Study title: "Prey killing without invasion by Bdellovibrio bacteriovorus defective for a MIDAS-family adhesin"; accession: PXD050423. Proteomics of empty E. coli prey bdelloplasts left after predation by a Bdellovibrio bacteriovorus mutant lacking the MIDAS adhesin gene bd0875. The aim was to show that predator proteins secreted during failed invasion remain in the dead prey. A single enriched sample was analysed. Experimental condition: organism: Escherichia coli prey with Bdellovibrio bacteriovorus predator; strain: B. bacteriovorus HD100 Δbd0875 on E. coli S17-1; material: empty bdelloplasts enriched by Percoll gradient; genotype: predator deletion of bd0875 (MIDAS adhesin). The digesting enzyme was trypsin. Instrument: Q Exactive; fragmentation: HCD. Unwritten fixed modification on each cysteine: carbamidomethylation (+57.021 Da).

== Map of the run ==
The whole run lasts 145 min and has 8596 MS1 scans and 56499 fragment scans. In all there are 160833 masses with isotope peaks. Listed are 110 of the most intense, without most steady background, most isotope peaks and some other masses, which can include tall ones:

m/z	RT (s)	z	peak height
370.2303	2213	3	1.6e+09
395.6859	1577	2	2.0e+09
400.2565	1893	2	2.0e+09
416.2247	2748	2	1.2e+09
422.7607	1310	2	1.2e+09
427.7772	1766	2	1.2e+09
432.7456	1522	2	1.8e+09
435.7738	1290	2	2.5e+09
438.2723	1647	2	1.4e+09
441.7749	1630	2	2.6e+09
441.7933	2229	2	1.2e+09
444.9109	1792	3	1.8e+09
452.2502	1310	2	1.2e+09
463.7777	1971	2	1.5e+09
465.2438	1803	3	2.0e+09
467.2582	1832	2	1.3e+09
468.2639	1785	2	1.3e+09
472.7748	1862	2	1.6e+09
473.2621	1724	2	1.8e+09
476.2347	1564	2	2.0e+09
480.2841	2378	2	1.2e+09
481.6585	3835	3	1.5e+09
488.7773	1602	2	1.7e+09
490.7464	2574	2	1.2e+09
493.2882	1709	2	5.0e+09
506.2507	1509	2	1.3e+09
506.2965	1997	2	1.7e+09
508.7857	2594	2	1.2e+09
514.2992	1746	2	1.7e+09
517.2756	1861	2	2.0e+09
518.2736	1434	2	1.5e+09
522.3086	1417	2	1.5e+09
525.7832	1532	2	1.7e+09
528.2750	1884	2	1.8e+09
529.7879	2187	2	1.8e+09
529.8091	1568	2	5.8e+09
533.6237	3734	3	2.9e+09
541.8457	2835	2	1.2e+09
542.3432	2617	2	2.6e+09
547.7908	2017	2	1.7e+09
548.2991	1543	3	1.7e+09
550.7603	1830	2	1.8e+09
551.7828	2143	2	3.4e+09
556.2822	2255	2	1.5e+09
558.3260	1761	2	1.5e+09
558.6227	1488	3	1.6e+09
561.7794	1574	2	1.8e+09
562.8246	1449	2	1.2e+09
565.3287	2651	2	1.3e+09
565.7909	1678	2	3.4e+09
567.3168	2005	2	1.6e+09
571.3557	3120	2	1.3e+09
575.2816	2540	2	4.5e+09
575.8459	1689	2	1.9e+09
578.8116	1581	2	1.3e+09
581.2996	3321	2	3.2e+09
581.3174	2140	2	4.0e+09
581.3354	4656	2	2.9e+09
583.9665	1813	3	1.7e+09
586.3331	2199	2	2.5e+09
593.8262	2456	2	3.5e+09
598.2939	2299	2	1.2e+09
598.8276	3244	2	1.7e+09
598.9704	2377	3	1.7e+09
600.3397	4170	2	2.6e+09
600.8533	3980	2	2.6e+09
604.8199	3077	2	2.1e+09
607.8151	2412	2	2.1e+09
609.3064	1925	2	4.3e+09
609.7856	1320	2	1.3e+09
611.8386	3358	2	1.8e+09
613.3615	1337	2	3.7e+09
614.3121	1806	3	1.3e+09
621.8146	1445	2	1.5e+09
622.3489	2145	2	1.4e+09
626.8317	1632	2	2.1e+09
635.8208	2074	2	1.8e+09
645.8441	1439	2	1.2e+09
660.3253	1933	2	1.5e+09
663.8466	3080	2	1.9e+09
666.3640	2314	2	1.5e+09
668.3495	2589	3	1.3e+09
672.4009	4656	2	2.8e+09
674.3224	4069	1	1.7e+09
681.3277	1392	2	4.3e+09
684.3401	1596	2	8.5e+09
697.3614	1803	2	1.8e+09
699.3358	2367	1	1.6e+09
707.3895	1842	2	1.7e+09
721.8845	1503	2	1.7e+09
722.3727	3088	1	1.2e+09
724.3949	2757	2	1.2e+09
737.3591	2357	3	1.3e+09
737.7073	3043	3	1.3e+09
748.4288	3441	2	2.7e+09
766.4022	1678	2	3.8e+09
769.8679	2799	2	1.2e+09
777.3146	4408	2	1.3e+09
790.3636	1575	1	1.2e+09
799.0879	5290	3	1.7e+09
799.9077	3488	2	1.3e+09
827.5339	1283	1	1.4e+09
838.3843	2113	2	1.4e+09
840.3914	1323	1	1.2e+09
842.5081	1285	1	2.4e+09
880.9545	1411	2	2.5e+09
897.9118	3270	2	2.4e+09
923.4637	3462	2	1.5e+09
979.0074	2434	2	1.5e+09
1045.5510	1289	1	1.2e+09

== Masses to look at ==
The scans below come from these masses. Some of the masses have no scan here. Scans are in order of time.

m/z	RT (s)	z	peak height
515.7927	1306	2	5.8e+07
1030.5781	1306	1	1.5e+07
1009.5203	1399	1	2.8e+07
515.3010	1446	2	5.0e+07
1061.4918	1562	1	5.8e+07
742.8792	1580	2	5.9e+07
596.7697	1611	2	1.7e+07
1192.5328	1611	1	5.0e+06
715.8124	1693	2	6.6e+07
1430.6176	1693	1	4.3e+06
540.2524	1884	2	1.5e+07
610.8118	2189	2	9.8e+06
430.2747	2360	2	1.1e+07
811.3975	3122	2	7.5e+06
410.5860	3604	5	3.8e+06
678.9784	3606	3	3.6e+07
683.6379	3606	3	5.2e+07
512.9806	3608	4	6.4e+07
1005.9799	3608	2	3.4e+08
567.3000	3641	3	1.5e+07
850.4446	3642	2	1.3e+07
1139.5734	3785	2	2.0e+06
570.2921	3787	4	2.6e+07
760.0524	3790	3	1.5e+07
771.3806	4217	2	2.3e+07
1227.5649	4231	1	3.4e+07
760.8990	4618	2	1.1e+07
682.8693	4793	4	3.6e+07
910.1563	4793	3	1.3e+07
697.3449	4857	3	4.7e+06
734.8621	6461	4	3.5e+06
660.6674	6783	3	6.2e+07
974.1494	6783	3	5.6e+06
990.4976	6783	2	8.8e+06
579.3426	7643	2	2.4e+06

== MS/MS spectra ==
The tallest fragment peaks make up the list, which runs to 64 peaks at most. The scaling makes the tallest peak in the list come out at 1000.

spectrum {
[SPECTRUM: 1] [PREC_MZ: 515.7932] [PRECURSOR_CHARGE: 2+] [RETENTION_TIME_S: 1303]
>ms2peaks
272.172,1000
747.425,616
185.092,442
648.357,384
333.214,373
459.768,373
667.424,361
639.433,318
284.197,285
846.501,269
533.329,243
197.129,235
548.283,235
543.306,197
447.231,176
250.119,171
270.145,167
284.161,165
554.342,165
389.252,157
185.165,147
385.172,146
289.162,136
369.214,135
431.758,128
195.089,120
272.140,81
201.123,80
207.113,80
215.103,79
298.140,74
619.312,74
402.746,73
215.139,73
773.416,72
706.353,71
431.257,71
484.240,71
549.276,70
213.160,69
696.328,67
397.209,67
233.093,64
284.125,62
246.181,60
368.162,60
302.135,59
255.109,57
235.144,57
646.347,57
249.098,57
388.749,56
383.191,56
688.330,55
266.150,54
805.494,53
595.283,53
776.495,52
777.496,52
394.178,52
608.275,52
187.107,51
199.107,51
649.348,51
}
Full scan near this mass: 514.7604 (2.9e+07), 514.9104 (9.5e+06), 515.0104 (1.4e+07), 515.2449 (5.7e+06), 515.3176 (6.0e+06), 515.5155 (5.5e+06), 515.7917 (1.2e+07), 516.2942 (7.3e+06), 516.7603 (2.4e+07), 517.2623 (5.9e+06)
Identified fragments: 246.181 is y2 +VK, 333.214 is y3 +S, 533.329 is y5 +SI, 648.357 is y6 +D, 747.425 is y7 +V, 846.501 is y8 +V, 185.092 is b2 +SP, 284.161 is b3 +V, 266.150 is b3-18, 284.125 is VDS-18 internal, 302.135 is VDS internal
Best hit: SPVVDSISVK
Match probability: 99%

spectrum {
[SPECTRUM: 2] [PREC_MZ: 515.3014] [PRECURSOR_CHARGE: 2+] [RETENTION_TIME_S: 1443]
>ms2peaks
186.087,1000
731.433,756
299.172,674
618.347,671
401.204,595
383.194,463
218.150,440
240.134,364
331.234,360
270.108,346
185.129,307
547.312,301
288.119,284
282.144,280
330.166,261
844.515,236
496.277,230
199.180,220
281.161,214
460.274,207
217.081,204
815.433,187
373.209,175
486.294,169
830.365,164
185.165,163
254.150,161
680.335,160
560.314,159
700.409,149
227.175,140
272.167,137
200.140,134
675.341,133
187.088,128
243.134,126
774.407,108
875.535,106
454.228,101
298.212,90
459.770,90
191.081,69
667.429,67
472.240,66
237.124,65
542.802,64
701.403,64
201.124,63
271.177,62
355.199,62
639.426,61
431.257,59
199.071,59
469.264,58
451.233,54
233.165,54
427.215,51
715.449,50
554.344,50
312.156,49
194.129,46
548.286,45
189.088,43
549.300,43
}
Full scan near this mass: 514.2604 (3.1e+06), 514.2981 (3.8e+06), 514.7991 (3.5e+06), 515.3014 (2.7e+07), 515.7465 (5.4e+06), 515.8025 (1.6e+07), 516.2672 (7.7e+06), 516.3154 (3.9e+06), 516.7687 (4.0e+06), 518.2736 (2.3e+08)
Identified fragments: 218.150 is y2 +AK, 331.234 is y3 +I, 460.274 is y4 +E, 731.433 is y7 +SLA, 844.515 is y8 +L, 186.087 is b2 +GQ, 299.172 is b3 +L, 200.140 is y2-18, 201.124 is y2-17, 281.161 is b3-18, 282.144 is b3-17, 271.177 is a3, 401.204 is SLAE internal
Best hit: GQLSLAEIAK
Match probability: 65%
Other candidates: GQLLSAEIAK (prob. 30%)
The order of two neighbouring residues is in doubt.

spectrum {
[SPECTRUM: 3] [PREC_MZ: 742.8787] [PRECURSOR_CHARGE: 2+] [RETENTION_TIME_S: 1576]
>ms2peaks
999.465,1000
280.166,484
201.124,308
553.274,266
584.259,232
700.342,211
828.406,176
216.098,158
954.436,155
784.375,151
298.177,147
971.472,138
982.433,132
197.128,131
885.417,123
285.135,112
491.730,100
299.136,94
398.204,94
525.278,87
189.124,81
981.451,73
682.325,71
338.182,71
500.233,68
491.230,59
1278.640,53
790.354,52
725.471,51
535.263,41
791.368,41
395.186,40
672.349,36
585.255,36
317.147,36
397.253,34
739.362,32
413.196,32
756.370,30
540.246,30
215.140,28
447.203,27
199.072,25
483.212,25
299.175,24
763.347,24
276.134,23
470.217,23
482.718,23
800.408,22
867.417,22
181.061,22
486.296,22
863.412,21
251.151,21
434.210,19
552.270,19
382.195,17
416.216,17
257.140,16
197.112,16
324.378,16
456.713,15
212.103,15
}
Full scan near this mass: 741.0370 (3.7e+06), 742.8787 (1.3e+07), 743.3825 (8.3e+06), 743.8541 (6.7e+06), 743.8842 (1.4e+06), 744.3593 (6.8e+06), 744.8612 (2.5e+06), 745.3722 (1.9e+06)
Identified fragments: 189.124 is y2 +VA, 486.296 is y5 +PVT, 216.098 is b2 +SQ, 317.147 is b3 +T, 416.216 is b4 +V, 553.274 is b5 +H, 700.342 is b6 +F, 828.406 is b7 +Q, 885.417 is b8 +G, 999.465 is b9 +N, 500.233 is b9^2, 199.072 is b2-17, 299.136 is b3-18, 398.204 is b4-18, 535.263 is b5-18, 682.325 is b6-18, 867.417 is b8-18, 434.210 is b8-18^2, 981.451 is b9-18, 982.433 is b9-17, 491.230 is b9-18^2, 540.246 is b10-17^2, 1278.640 is b12-18, 525.278 is a5, 672.349 is a6, 800.408 is a7, 971.472 is a9, 197.128 is PV internal, 201.124 is TV internal, 212.103 is NP internal, 257.140 is HF-28 internal, 276.134 is FQ internal, 280.166 is PVT-18 internal, 285.135 is HF internal, 298.177 is PVT internal, 338.182 is TVH internal, 413.196 is HFQ internal, 447.203 is FQGN internal, 470.217 is HFQG internal
Best hit: SQTVHFQGNPVTVA
Match probability: 99%

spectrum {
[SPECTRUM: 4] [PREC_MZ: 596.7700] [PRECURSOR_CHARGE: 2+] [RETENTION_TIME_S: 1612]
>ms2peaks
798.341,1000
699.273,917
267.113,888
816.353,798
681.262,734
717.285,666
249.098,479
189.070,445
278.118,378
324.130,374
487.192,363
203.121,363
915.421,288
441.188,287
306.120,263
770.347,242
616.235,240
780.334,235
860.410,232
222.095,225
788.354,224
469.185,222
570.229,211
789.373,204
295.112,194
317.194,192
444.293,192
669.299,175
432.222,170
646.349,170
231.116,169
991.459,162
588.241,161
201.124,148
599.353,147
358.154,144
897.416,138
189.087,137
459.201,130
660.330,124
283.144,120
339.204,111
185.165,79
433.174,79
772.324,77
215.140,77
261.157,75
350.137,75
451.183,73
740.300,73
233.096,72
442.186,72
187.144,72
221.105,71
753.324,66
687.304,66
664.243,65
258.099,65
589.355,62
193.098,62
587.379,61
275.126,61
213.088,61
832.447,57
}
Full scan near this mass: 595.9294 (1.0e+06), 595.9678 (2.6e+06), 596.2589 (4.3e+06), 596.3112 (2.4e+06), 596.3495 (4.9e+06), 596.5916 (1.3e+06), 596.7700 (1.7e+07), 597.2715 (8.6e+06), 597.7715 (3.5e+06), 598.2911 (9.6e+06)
Identified fragments: 278.118 is y3 +MGA, 267.113 is b2 +EH, 324.130 is b3 +G, 487.192 is b4 +Y, 616.235 is b5 +E, 717.285 is b6 +T, 816.353 is b7 +V, 915.421 is b8 +V, 249.098 is b2-18, 306.120 is b3-18, 469.185 is b4-18, 699.273 is b6-18, 350.137 is b6-18^2, 798.341 is b7-18, 897.416 is b8-18, 459.201 is a4, 588.241 is a5, 788.354 is a7, 189.070 is MG internal, 201.124 is TV internal, 203.121 is VM-28 internal, 231.116 is VM internal, 358.154 is HGY internal, 451.183 is GYET internal
Best hit: EHGYETVVMGA
Match probability: 99%

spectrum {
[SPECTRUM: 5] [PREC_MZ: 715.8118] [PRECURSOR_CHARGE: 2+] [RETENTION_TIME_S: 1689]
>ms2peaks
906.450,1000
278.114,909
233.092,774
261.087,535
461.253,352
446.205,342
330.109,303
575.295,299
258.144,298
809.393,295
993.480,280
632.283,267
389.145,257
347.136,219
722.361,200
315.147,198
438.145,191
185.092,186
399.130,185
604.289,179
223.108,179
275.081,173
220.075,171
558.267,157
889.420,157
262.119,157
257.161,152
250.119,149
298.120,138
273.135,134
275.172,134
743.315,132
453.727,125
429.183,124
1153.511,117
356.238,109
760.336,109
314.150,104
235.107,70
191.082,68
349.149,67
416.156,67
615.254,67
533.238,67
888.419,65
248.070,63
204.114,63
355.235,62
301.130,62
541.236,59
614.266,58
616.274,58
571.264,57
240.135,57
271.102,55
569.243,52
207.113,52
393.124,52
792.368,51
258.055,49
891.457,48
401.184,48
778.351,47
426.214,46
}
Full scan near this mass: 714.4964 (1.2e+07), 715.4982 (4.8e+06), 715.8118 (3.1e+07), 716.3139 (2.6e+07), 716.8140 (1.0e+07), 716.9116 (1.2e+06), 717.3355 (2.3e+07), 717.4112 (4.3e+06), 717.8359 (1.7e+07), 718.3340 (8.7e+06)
Identified fragments: 275.172 is y2 +QK, 461.253 is y3 +W, 575.295 is y4 +N, 722.361 is y5 +F, 809.393 is y6 +S, 906.450 is y7 +P, 453.727 is y7^2, 993.480 is y8 +S, 1153.511 is y9 +C, 278.114 is b2 +YN, 438.145 is b3 +C, 257.161 is y2-18, 258.144 is y2-17, 558.267 is y4-17, 792.368 is y6-17, 889.420 is y7-17, 261.087 is b2-17, 250.119 is a2, 185.092 is SP internal, 207.113 is SF-28 internal, 220.075 is CS-28 internal, 235.107 is SF internal, 248.070 is CS internal, 262.119 is FN internal, 273.135 is NW-28 internal, 275.081 is NC internal, 301.130 is NW internal, 315.147 is WQ internal, 349.149 is SFN internal, 446.205 is PSFN internal, 632.283 is PSFNW internal
Best hit: YNCSPSFNWQK
Match probability: 99%

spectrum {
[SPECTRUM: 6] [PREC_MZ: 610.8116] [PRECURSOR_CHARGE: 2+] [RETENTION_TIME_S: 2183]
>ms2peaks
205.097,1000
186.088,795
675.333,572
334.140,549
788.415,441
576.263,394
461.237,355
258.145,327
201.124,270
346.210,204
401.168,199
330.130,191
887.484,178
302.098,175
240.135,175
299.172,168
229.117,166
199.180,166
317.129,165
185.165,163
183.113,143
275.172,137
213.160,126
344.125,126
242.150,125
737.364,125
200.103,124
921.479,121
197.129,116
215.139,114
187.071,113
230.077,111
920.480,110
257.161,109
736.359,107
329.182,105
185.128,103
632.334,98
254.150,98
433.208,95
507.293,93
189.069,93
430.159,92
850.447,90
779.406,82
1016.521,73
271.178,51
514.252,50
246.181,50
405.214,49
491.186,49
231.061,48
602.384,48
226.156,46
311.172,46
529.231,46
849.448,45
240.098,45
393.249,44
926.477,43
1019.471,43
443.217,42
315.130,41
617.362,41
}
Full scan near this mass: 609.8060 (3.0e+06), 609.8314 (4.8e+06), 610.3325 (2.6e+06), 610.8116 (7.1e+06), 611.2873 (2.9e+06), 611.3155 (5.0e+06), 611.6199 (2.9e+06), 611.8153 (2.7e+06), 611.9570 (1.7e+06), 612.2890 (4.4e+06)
Identified fragments: 275.172 is y2 +QK, 346.210 is y3 +A, 461.237 is y4 +D, 576.263 is y5 +D, 675.333 is y6 +V, 788.415 is y7 +I, 887.484 is y8 +V, 1016.521 is y9 +E, 205.097 is b2 +GF, 334.140 is b3 +E, 433.208 is b4 +V, 257.161 is y2-18, 258.145 is y2-17, 329.182 is y3-17, 405.214 is a4, 185.165 is VI-28 internal, 187.071 is DA internal, 200.103 is AQ internal, 201.124 is EV-28 internal, 213.160 is VI internal, 229.117 is EV internal, 231.061 is DD internal, 302.098 is DDA internal, 315.130 is DAQ internal, 330.130 is VDD internal, 401.168 is VDDA internal, 430.159 is DDAQ internal, 443.217 is IVDD internal
Best hit: GFEVIVDDAQK
Match probability: 99%

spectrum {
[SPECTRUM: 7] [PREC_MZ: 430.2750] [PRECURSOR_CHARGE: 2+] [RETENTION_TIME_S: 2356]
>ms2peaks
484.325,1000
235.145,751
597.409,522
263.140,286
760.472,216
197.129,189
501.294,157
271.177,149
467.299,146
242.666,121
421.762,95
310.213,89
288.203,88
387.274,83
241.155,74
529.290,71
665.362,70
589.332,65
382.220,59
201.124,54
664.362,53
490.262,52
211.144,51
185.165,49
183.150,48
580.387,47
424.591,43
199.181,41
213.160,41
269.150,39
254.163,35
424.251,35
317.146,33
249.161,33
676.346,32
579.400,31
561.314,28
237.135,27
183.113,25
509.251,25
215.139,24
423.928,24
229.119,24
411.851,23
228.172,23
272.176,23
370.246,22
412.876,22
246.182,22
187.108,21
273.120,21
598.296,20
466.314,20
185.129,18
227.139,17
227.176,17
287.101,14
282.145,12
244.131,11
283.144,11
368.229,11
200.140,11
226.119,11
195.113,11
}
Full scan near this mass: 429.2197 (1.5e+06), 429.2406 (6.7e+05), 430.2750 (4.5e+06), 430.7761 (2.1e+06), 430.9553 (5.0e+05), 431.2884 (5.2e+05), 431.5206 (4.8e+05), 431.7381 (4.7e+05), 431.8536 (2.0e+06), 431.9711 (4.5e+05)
Identified fragments: 288.203 is y2 +IR, 387.274 is y3 +V, 484.325 is y4 +P, 242.666 is y4^2, 597.409 is y5 +L, 760.472 is y6 +Y, 263.140 is b2 +VY, 271.177 is y2-17, 370.246 is y3-17, 466.314 is y4-18, 467.299 is y4-17, 580.387 is y5-17, 235.145 is a2, 421.762 is parent-17^2, 183.150 is LP-28 internal, 185.165 is VI-28 internal, 197.129 is PV internal, 211.144 is LP internal, 213.160 is VI internal, 310.213 is LPV internal
Best hit: VYLPVIR
Match probability: 99%

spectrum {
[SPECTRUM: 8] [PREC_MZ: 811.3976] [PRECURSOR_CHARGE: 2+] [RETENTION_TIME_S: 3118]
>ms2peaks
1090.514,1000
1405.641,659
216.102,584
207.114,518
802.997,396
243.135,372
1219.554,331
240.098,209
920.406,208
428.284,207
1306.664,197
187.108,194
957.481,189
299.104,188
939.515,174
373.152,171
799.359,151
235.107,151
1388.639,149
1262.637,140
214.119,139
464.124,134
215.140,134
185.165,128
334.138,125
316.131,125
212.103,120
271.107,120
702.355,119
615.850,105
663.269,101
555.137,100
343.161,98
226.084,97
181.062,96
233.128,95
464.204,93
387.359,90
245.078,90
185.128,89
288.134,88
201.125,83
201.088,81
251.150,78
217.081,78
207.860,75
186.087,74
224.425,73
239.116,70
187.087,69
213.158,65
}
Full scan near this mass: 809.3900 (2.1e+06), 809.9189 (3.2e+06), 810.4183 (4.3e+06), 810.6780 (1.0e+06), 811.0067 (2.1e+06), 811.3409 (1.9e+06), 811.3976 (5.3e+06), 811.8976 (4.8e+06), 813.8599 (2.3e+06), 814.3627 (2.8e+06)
Identified fragments: 1306.664 is y12, 316.131 is b2 +WE, 373.152 is b3 +G, 1405.641 is b12, 288.134 is a2
Best hit: WEGITRPYSAEDVV
Match probability: 75%

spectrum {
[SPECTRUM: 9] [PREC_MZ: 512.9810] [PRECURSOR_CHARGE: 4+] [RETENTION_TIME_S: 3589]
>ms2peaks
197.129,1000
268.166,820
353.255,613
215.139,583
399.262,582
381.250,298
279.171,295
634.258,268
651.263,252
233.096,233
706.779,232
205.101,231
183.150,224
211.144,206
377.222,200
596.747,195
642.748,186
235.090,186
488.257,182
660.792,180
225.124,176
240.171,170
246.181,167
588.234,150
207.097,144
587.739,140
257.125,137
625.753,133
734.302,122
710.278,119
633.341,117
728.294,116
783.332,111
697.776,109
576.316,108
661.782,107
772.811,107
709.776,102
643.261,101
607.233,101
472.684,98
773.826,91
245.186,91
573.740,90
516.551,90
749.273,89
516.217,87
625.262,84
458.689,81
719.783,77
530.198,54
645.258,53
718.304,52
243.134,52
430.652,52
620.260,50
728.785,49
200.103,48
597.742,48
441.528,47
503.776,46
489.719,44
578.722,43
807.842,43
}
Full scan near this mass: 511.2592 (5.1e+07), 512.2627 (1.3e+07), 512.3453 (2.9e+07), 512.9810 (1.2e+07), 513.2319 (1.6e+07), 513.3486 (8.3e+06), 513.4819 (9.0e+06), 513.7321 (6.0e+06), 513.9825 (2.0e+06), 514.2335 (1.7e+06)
Identified fragments: 246.181 is y2 +VK, 377.222 is y3 +M, 576.316 is y5 +AQ, 633.341 is y6 +G, 596.747 is y10^2, 660.792 is y11^2 +K, 718.304 is y12^2 +D, 243.134 is b2 +EI, 643.261 is b10^2, 772.811 is b13^2 +MGA, 488.257 is y4-17, 587.739 is y10-18^2, 588.234 is y10-17^2, 773.826 is y13-18^2, 225.124 is b2-18, 634.258 is b10-18^2, 728.294 is b12-18^2, 728.785 is b12-17^2, 215.139 is a2, 257.125 is GAQ internal
Best hit: EIELEDKFENMGAQMVK + a calcium ion in place of two protons (+37.947 Da) (site open)
Match probability: 90%

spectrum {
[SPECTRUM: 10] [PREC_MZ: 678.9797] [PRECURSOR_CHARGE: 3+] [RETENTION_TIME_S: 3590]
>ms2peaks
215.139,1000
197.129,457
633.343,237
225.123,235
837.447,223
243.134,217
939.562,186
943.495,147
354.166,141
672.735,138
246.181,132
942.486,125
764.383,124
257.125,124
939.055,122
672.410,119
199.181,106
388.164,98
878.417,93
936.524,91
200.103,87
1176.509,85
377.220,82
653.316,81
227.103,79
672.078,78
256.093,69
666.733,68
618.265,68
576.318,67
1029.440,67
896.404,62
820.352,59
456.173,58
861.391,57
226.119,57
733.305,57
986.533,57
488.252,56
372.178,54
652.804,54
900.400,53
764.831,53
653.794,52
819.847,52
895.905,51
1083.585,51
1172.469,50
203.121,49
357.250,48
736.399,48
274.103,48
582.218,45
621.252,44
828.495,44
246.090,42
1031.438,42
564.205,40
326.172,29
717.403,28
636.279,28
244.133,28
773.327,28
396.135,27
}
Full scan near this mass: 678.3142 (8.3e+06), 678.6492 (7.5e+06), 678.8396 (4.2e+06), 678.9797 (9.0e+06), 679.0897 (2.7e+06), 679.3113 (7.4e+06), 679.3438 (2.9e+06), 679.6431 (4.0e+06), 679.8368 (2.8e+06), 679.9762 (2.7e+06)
Against scan 9, this peptide measures about 13.98 Da lighter. Shared peaks include scan 9's b2, y2, y3, y5 and y6. Moved by the same mass, divided by the ion's charge: scan 9's b10^2 to 636.279, y11^2 to 653.794.
Identified fragments: 246.181 is y2 +VK, 377.220 is y3 +M, 576.318 is y5 +AQ, 633.343 is y6 +G, 764.383 is y7 +M, 878.417 is y8 +N, 1031.438 is y9 +E[Cation:Al], 653.794 is y11^2 +KF, 243.134 is b2 +EI, 372.178 is b3 +E, 636.279 is b10^2, 488.252 is y4-17, 861.391 is y8-17, 225.123 is b2-18, 354.166 is b3-18, 215.139 is a2, 200.103 is AQ internal, 246.090 is NM internal, 257.125 is GAQ internal, 388.164 is MGAQ internal
Best hit: EIELEDKFENMGAQMVK with an aluminium ion in place of three protons (+23.958 Da) (unlocalised)
Match probability: 90%

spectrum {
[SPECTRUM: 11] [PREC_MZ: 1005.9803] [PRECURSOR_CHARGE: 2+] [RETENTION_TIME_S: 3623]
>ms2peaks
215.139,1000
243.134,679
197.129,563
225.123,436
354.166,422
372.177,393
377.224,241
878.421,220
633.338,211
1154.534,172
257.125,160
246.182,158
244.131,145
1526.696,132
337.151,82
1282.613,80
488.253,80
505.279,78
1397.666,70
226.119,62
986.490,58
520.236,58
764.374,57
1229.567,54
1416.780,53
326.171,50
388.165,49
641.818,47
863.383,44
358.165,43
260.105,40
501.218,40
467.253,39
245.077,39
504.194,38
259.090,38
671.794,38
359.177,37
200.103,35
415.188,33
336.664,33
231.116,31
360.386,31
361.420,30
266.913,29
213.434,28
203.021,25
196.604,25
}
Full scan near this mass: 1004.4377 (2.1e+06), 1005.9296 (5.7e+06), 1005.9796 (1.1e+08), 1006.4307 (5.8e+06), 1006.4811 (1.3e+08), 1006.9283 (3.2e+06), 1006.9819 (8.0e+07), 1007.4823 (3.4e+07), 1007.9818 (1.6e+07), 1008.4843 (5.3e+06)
Relative to scan 10, this peptide measures about 23.97 Da lighter. Shared peaks include that scan's b2, b3, y2, y3, y6, y7 and y8. Shifted by that mass, divided by the ion's charge: scan 10's y11^2 to 641.818.
Identified fragments: 246.182 is y2 +VK, 377.224 is y3 +M, 505.279 is y4 +Q, 633.338 is y6 +GA, 764.374 is y7 +M, 878.421 is y8 +N, 1154.534 is y10 +FE, 1282.613 is y11 +K, 641.818 is y11^2, 1397.666 is y12 +D, 1526.696 is y13 +E, 243.134 is b2 +EI, 372.177 is b3 +E, 488.253 is y4-17, 225.123 is b2-18, 354.166 is b3-18, 467.253 is b4-18, 986.490 is b8-18, 1229.567 is b10-18, 215.139 is a2, 200.103 is AQ internal, 231.116 is MV internal, 244.131 is DK internal, 245.077 is ED internal, 257.125 is GAQ internal, 260.105 is QM internal, 359.177 is QMV internal, 388.165 is MGAQ internal, 520.236 is EDKF internal
Best hit: EIELEDKFENMGAQMVK
Match probability: 99%

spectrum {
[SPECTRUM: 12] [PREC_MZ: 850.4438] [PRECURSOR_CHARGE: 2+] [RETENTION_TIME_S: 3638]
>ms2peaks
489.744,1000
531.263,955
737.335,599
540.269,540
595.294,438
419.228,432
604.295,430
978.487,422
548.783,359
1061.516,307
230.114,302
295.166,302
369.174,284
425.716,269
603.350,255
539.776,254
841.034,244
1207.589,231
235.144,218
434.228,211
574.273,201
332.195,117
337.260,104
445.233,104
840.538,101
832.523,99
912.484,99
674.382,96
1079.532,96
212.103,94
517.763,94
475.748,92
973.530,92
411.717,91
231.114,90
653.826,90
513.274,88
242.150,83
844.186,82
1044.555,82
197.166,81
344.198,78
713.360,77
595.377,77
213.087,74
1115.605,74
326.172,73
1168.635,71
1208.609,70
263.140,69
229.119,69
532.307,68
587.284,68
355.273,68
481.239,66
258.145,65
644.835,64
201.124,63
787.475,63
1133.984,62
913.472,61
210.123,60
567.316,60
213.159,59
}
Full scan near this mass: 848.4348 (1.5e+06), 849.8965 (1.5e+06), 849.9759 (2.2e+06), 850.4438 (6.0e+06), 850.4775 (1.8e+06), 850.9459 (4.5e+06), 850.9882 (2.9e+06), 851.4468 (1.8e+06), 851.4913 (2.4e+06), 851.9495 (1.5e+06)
Identified fragments: 295.166 is y2 +YL, 445.233 is b4, 574.273 is b5 +E, 737.335 is b6 +Y, 425.716 is b7^2 +L, 978.487 is b8 +Q, 489.744 is b8^2, 1079.532 is b9 +T, 540.269 is b9^2, 1207.589 is b10 +Q, 604.295 is b10^2, 653.826 is b11^2 +V, 481.239 is b8-17^2, 1061.516 is b9-18, 531.263 is b9-18^2, 595.294 is b10-18^2, 644.835 is b11-18^2, 212.103 is QT-18 internal, 230.114 is QT internal, 235.144 is VY-28 internal, 242.150 is LQ internal, 263.140 is VY internal
Best hit: HGLHEYLQTQVVYL
Match probability: 99%

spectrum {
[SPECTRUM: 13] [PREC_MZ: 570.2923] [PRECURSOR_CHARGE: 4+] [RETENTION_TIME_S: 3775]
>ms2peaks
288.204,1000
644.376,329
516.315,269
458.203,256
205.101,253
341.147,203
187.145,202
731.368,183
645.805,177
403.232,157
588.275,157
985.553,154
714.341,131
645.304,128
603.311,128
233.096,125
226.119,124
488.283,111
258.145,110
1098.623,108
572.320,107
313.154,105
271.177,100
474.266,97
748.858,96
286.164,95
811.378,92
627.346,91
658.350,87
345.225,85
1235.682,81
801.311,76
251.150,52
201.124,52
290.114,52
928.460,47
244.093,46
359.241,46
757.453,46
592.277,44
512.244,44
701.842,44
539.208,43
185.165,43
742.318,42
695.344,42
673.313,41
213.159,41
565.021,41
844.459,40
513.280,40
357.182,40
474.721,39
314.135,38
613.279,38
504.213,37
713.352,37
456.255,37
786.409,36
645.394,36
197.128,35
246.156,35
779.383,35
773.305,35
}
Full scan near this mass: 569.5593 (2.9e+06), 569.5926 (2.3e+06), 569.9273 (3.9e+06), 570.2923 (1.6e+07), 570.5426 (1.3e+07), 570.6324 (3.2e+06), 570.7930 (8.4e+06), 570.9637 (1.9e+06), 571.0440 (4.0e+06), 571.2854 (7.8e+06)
Identified fragments: 288.204 is y2 +LR, 403.232 is y3 +D, 516.315 is y4 +L, 644.376 is y5 +Q, 757.453 is y6 +L, 985.553 is y8 +NN, 1098.623 is y9 +L, 1235.682 is y10 +H, 233.096 is b2 +MT, 458.203 is b4 +PQ, 588.275 is b15^3, 271.177 is y2-17, 627.346 is y5-17, 844.459 is y14-18^2, 205.101 is a2, 226.119 is PQ internal, 244.093 is QD internal, 251.150 is HL internal, 341.147 is PQD internal, 504.213 is PQDY internal
Best hit: MTPQDYIGHHLNNLQLDLR
Match probability: 99%

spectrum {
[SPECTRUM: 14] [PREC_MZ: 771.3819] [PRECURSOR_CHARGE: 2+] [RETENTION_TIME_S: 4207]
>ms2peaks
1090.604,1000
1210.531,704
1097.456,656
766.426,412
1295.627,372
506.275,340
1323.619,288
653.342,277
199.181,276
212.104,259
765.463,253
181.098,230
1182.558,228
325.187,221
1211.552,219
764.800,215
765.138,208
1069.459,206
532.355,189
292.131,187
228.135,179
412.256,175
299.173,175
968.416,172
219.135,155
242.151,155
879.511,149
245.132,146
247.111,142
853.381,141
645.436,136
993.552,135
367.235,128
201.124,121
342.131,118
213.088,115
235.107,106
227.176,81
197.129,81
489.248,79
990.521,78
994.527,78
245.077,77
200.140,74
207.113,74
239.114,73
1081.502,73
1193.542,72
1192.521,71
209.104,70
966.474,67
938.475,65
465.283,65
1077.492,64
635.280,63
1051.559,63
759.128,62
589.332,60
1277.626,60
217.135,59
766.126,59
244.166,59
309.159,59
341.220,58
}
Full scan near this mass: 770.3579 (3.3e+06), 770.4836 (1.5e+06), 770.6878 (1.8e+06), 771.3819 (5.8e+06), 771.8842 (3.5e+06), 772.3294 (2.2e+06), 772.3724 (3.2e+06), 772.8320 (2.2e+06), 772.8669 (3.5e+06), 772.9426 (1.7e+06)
Identified fragments: 219.135 is y2 +IS, 245.077 is b2 +ED, 853.381 is b7, 968.416 is b8 +D, 1097.456 is b9 +E, 1210.531 is b10 +L, 1323.619 is b11 +I, 201.124 is y2-18, 990.521 is y8-18, 1192.521 is b10-18, 1069.459 is a9, 1295.627 is a11
Best hit: EDFAAYRDELIIS
Match probability: 98%

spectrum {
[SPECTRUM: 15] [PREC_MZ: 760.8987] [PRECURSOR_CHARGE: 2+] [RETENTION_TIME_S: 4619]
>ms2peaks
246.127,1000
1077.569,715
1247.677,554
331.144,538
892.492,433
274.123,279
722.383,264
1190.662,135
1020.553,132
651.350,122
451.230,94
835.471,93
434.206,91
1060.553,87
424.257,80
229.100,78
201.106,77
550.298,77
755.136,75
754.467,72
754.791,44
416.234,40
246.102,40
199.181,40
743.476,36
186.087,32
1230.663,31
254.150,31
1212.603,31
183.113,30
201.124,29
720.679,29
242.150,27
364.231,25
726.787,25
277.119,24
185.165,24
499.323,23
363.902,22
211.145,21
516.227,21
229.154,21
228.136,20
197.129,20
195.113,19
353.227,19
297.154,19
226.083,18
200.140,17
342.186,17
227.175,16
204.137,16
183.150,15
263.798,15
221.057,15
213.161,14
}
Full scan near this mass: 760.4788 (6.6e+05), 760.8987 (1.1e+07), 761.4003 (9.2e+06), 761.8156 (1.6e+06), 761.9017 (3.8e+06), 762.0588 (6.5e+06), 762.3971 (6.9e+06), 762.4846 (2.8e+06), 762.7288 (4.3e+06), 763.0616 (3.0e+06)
Identified fragments: 451.230 is y3 +FER, 550.298 is y4 +V, 651.350 is y5 +T, 722.383 is y6 +A, 835.471 is y7 +I, 892.492 is y8 +G, 1020.553 is y9 +Q, 1077.569 is y10 +G, 1190.662 is y11 +L, 1247.677 is y12 +G, 274.123 is b2 +CI, 331.144 is b3 +G, 434.206 is y3-17, 1060.553 is y10-17, 1230.663 is y12-17, 246.127 is a2, 183.113 is TV-18 internal, 186.087 is GQ internal, 201.124 is TV internal, 228.136 is GLG internal, 242.150 is GIA internal, 277.119 is FE internal
Best hit: CIGLGQGIATVFER
Match probability: 99%

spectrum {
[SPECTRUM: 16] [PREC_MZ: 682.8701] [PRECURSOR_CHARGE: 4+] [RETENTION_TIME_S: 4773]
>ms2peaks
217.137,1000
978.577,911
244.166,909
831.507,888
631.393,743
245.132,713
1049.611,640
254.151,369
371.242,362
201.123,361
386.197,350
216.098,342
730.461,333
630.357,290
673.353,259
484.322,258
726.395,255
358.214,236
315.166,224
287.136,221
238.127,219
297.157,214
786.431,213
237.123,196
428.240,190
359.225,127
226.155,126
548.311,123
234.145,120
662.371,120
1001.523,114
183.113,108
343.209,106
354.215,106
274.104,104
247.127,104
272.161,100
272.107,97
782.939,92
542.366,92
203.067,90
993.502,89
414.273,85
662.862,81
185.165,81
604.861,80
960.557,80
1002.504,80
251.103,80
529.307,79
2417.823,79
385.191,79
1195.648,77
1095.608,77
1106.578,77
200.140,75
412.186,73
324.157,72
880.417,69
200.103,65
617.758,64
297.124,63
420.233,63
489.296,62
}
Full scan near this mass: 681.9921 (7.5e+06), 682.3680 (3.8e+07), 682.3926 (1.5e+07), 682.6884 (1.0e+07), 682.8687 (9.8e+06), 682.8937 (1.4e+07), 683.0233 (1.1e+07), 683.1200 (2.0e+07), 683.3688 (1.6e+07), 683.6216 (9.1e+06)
Identified fragments: 244.166 is y2 +PK, 673.353 is y6, 786.431 is y7 +L, 1001.523 is y9 +SQ, 200.140 is b2 +KA, 414.273 is b4 +TL, 542.366 is b5 +K, 1095.608 is b11, 548.311 is b11^2, 604.861 is b12^2 +L, 662.371 is b13^2 +D, 726.395 is b14^2 +Q, 782.939 is b15^2 +L, 226.155 is y2-18, 183.113 is b2-17
Best hit: KATLKPEGQAALDQLYSQLSNLDPK
Match probability: 99%

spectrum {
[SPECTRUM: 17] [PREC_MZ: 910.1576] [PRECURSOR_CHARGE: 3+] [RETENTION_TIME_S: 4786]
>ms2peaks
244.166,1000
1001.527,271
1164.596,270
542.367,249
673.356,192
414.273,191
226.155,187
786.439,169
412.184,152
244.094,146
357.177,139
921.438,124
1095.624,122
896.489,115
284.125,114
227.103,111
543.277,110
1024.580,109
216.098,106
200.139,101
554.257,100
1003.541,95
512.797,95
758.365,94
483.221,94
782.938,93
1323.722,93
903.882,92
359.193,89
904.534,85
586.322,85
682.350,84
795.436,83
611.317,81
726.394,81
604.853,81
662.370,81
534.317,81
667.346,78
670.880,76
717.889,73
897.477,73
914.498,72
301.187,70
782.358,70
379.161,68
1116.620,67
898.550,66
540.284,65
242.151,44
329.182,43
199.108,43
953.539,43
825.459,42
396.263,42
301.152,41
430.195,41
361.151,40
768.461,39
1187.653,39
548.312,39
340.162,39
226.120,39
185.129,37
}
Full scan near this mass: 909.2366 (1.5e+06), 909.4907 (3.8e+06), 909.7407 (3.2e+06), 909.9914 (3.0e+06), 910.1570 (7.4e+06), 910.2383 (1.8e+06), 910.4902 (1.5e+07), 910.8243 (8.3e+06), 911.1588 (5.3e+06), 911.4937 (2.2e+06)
Same neutral mass as scan 16, in a different charge state and at about the same time. Recurring here: that scan's b12^2, b13^2, b14^2, b15^2, y2, y6, y7 and y9.
Identified fragments: 244.166 is y2 +PK, 359.193 is y3 +D, 586.322 is y5 +NL, 673.356 is y6 +S, 786.439 is y7 +L, 914.498 is y8 +Q, 1001.527 is y9 +S, 1164.596 is y10 +Y, 200.139 is b2 +KA, 301.187 is b3 +T, 414.273 is b4 +L, 542.367 is b5 +K, 768.461 is b7 +PE, 953.539 is b9 +GQ, 1024.580 is b10 +A, 512.797 is b10^2, 1095.624 is b11 +A, 548.312 is b11^2, 604.853 is b12^2 +L, 1323.722 is b13 +D, 662.370 is b13^2, 726.394 is b14^2 +Q, 782.938 is b15^2 +L, 226.155 is y2-18, 896.489 is y8-18, 897.477 is y8-17, 396.263 is b4-18, 717.889 is b14-17^2, 185.129 is AL internal, 199.108 is PE-28 internal, 216.098 is SQ internal, 227.103 is PE internal, 242.151 is QL internal, 244.094 is DQ internal, 284.125 is PEG internal, 329.182 is SQL internal, 357.177 is LDQ internal, 361.151 is YSQ-18 internal, 379.161 is YSQ internal, 412.184 is PEGQ internal, 430.195 is SNLD internal, 483.221 is PEGQA internal, 554.257 is PEGQAA internal
Best hit: KATLKPEGQAALDQLYSQLSNLDPK
Match probability: 99%

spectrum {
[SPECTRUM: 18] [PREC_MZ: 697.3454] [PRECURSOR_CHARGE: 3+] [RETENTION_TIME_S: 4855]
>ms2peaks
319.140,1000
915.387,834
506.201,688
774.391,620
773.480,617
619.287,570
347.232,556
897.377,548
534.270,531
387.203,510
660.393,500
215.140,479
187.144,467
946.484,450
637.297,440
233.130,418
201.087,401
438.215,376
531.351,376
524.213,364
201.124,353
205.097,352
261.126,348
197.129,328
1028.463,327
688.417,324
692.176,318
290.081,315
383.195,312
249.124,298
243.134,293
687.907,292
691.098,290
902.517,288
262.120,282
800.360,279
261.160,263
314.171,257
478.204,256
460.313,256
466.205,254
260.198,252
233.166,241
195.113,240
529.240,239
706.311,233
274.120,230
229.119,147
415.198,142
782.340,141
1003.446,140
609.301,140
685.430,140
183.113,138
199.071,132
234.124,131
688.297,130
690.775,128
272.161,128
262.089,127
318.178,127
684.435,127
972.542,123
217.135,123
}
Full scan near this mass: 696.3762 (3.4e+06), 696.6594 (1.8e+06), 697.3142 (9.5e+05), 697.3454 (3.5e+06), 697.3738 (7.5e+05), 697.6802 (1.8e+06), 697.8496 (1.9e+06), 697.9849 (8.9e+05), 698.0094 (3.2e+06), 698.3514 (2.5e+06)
Identified fragments: 260.198 is y2 +LK, 347.232 is y3 +S, 460.313 is y4 +L, 531.351 is y5 +A, 660.393 is y6 +E, 773.480 is y7 +L, 902.517 is y8 +E, 524.213 is b4, 637.297 is b5 +L, 800.360 is b6 +Y, 915.387 is b7 +D, 1028.463 is b8 +L, 506.201 is b4-18, 619.287 is b5-18, 897.377 is b7-18, 609.301 is a5, 272.161 is ALS internal, 314.171 is LEA internal, 529.240 is HLYD internal
Best hit: EEQHLYDLCELEALSLK
Match probability: 99%

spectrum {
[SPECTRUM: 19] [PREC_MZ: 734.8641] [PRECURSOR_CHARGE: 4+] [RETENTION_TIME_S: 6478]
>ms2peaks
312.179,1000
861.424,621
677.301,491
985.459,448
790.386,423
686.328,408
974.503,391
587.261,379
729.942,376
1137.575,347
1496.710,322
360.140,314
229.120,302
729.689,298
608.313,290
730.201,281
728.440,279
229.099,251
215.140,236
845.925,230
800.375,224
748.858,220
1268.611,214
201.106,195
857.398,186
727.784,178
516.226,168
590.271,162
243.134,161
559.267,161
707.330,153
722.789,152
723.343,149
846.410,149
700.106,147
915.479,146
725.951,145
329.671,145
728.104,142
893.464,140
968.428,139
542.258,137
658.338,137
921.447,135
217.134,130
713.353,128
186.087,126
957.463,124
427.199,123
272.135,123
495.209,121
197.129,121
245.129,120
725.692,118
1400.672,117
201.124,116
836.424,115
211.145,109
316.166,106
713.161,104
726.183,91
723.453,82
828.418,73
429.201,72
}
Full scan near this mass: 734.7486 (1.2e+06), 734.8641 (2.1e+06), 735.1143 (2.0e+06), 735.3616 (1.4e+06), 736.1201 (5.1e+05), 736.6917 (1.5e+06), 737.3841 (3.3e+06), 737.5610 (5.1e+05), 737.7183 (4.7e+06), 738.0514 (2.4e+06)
Identified fragments: 312.179 is y2 +HR, 590.271 is y4 +YD, 677.301 is y5 +S, 790.386 is y6 +L, 861.424 is y7 +A, 974.503 is y8 +L, 1137.575 is y9 +Y, 1268.611 is y10 +M, 1496.710 is y12 +PM, 748.858 is y12^2, 272.135 is b2 +DR, 516.226 is b4 +PM[Oxidation], 587.261 is b5 +A, 686.328 is b6 +V, 800.375 is b7 +N, 857.398 is b8 +G, 429.201 is b8^2, 985.459 is b9 +Q, 968.428 is b9-17, 559.267 is a5, 658.338 is a6, 957.463 is a9, 186.087 is GQ internal, 201.106 is PM-28 internal, 201.124 is LS internal, 211.145 is LP internal, 215.140 is EI-28 internal, 229.099 is PM internal, 229.120 is VE internal, 243.134 is EI internal, 360.140 is PMM internal, 707.330 is PMMYLA internal
Best hit: DRPM[Oxidation]AVNGQVEILPMMYLALSYDHR isolated at M+1
Match probability: 90%

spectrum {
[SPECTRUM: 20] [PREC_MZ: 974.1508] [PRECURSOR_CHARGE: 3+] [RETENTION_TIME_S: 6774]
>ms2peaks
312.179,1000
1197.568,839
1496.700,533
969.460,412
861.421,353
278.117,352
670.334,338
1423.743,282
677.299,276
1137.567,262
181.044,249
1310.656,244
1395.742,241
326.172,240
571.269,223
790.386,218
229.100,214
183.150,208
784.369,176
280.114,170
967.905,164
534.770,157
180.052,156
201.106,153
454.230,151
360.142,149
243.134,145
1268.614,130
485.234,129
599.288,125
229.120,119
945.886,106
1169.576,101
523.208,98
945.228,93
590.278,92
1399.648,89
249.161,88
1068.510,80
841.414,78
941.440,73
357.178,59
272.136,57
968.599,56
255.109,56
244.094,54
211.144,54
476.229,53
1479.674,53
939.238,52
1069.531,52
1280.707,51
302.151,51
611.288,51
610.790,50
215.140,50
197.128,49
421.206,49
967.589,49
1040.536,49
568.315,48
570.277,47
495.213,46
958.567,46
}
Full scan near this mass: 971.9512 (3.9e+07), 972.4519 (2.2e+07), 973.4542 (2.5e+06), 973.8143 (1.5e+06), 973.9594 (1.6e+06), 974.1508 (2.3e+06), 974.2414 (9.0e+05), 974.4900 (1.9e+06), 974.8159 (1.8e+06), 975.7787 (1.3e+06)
Identified fragments: 312.179 is y2 +HR, 590.278 is y4 +YD, 677.299 is y5 +S, 790.386 is y6 +L, 861.421 is y7 +A, 1137.567 is y9 +YL, 1268.614 is y10 +M, 1399.648 is y11 +M, 1496.700 is y12 +P, 272.136 is b2 +DR, 571.269 is b5 +PMA, 670.334 is b6 +V, 784.369 is b7 +N, 841.414 is b8 +G, 421.206 is b8^2, 969.460 is b9 +Q, 485.234 is b9^2, 1068.510 is b10 +V, 534.770 is b10^2, 1197.568 is b11 +E, 599.288 is b11^2, 1310.656 is b12 +I, 1423.743 is b13 +L, 1479.674 is y12-17, 255.109 is b2-17, 476.229 is b9-18^2, 1040.536 is a10, 1169.576 is a11, 1395.742 is a13, 183.150 is LP-28 internal, 201.106 is PM-28 internal, 211.144 is LP internal, 215.140 is EI-28 internal, 229.100 is PM internal, 229.120 is VE internal, 243.134 is EI internal, 302.151 is MAV internal, 357.178 is QVE internal, 360.142 is PMM internal, 523.208 is PMMY internal
Best hit: DRPMAVNGQVEILPMMYLALSYDHR isolated at M+1
Match probability: 90%

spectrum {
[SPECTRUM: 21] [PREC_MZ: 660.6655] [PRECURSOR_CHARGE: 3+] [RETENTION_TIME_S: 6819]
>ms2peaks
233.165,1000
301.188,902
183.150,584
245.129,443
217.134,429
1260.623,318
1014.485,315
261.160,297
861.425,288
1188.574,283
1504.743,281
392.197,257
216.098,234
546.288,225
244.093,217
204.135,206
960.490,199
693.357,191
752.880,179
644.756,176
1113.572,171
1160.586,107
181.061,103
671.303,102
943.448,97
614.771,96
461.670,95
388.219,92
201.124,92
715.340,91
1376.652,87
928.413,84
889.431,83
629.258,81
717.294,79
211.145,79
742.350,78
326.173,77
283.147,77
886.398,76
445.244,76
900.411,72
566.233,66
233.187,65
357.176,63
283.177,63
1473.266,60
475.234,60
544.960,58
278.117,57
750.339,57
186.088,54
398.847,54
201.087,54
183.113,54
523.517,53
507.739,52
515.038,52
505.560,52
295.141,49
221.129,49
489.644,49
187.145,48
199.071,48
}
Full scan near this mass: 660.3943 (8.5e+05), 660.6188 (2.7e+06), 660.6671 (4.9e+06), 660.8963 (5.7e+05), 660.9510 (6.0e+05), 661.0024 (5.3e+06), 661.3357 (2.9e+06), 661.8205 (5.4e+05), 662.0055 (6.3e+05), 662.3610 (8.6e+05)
Identified fragments: 204.135 is y2 +GK, 301.188 is y3 +P, 388.219 is y4 +S, 445.244 is y5 +G, 546.288 is y6 +T, 693.357 is y7 +F, 943.448 is y9 +E[Cation:Na]V, 1014.485 is y10 +A, 1260.623 is y12 +FV, 1504.743 is y14 +PF, 752.880 is y14^2, 261.160 is b2 +FL, 1188.574 is b10, 283.177 is y3-18, 233.165 is a2, 183.113 is LS-18 internal, 201.124 is LS internal, 216.098 is SQ internal, 217.134 is PF-28 internal, 245.129 is PF internal, 392.197 is PFF internal
Best hit: FLSQPFFVAEVFTGSPGK with a sodium ion in place of a proton (+21.982 Da); the site is not settled
Match probability: 90%

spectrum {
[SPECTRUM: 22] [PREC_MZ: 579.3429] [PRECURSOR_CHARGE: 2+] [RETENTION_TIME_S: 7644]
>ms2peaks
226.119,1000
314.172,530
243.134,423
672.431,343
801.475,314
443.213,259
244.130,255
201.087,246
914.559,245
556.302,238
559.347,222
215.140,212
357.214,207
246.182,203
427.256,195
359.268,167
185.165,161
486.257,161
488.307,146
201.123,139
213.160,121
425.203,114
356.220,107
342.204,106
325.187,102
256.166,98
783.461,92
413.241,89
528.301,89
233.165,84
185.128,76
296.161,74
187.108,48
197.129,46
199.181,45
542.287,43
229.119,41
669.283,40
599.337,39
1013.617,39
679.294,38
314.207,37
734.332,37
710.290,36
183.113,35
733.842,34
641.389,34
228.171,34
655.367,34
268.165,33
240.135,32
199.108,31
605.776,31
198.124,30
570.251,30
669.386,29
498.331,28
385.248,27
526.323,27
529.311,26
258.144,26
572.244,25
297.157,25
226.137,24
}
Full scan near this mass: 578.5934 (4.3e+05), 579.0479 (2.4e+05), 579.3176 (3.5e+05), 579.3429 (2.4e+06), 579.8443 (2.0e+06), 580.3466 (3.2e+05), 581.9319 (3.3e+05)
Identified fragments: 359.268 is y3 +VIK, 488.307 is y4 +E, 559.347 is y5 +A, 672.431 is y6 +L, 243.134 is b2 +EL, 342.204 is b3 +V, 486.257 is b5 +SG, 599.337 is b6 +L, 356.220 is y7-18^2, 215.140 is a2, 314.207 is a3, 226.119 is VSG-18 internal, 240.135 is SGL-18 internal, 244.130 is VSG internal, 258.144 is SGL internal, 296.161 is LAE-18 internal, 314.172 is LAE internal, 357.214 is LVSG internal, 413.241 is LAEV internal
Best hit: ELVSGLAEVIK
Match probability: 98%

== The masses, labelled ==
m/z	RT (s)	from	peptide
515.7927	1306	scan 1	SPVVDSISVK
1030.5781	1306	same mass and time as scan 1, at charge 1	SPVVDSISVK
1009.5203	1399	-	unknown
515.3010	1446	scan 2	GQLSLAEIAK (uncertain)
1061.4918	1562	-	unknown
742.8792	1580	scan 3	SQTVHFQGNPVTVA
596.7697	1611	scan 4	EHGYETVVMGA
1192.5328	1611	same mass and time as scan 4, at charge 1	EHGYETVVMGA
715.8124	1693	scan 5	YNCSPSFNWQK
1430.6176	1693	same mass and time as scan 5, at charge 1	YNCSPSFNWQK
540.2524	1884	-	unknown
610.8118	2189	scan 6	GFEVIVDDAQK
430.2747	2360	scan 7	VYLPVIR
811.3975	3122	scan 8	WEGITRPYSAEDVV (uncertain)
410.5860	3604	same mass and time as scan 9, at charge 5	EIELEDKFENMGAQMVK plus a calcium ion in place of two protons (+37.947 Da), site not determined
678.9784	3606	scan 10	EIELEDKFENMGAQMVK + an aluminium ion in place of three protons (+23.958 Da) (site open)
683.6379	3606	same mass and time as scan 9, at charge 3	EIELEDKFENMGAQMVK, carrying a calcium ion in place of two protons (+37.947 Da) at an undetermined site
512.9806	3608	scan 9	EIELEDKFENMGAQMVK with a calcium ion in place of two protons (+37.947 Da) (unlocalised)
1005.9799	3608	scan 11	EIELEDKFENMGAQMVK
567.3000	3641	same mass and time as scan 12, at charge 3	HGLHEYLQTQVVYL
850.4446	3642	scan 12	HGLHEYLQTQVVYL
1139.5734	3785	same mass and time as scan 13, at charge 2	MTPQDYIGHHLNNLQLDLR
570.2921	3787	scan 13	MTPQDYIGHHLNNLQLDLR
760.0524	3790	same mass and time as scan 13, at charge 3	MTPQDYIGHHLNNLQLDLR
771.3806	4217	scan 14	EDFAAYRDELIIS
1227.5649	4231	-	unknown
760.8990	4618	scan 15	CIGLGQGIATVFER
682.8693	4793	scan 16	KATLKPEGQAALDQLYSQLSNLDPK
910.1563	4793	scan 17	KATLKPEGQAALDQLYSQLSNLDPK
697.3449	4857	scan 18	EEQHLYDLCELEALSLK
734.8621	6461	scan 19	DRPM[Oxidation]AVNGQVEILPMMYLALSYDHR isolated at M+1
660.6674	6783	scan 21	FLSQPFFVAEVFTGSPGK with a sodium ion in place of a proton (+21.982 Da) (unlocalised)
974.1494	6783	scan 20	DRPMAVNGQVEILPMMYLALSYDHR isolated at M+1
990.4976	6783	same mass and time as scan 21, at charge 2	FLSQPFFVAEVFTGSPGK plus a sodium ion in place of a proton (+21.982 Da), site not determined
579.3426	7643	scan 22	ELVSGLAEVIK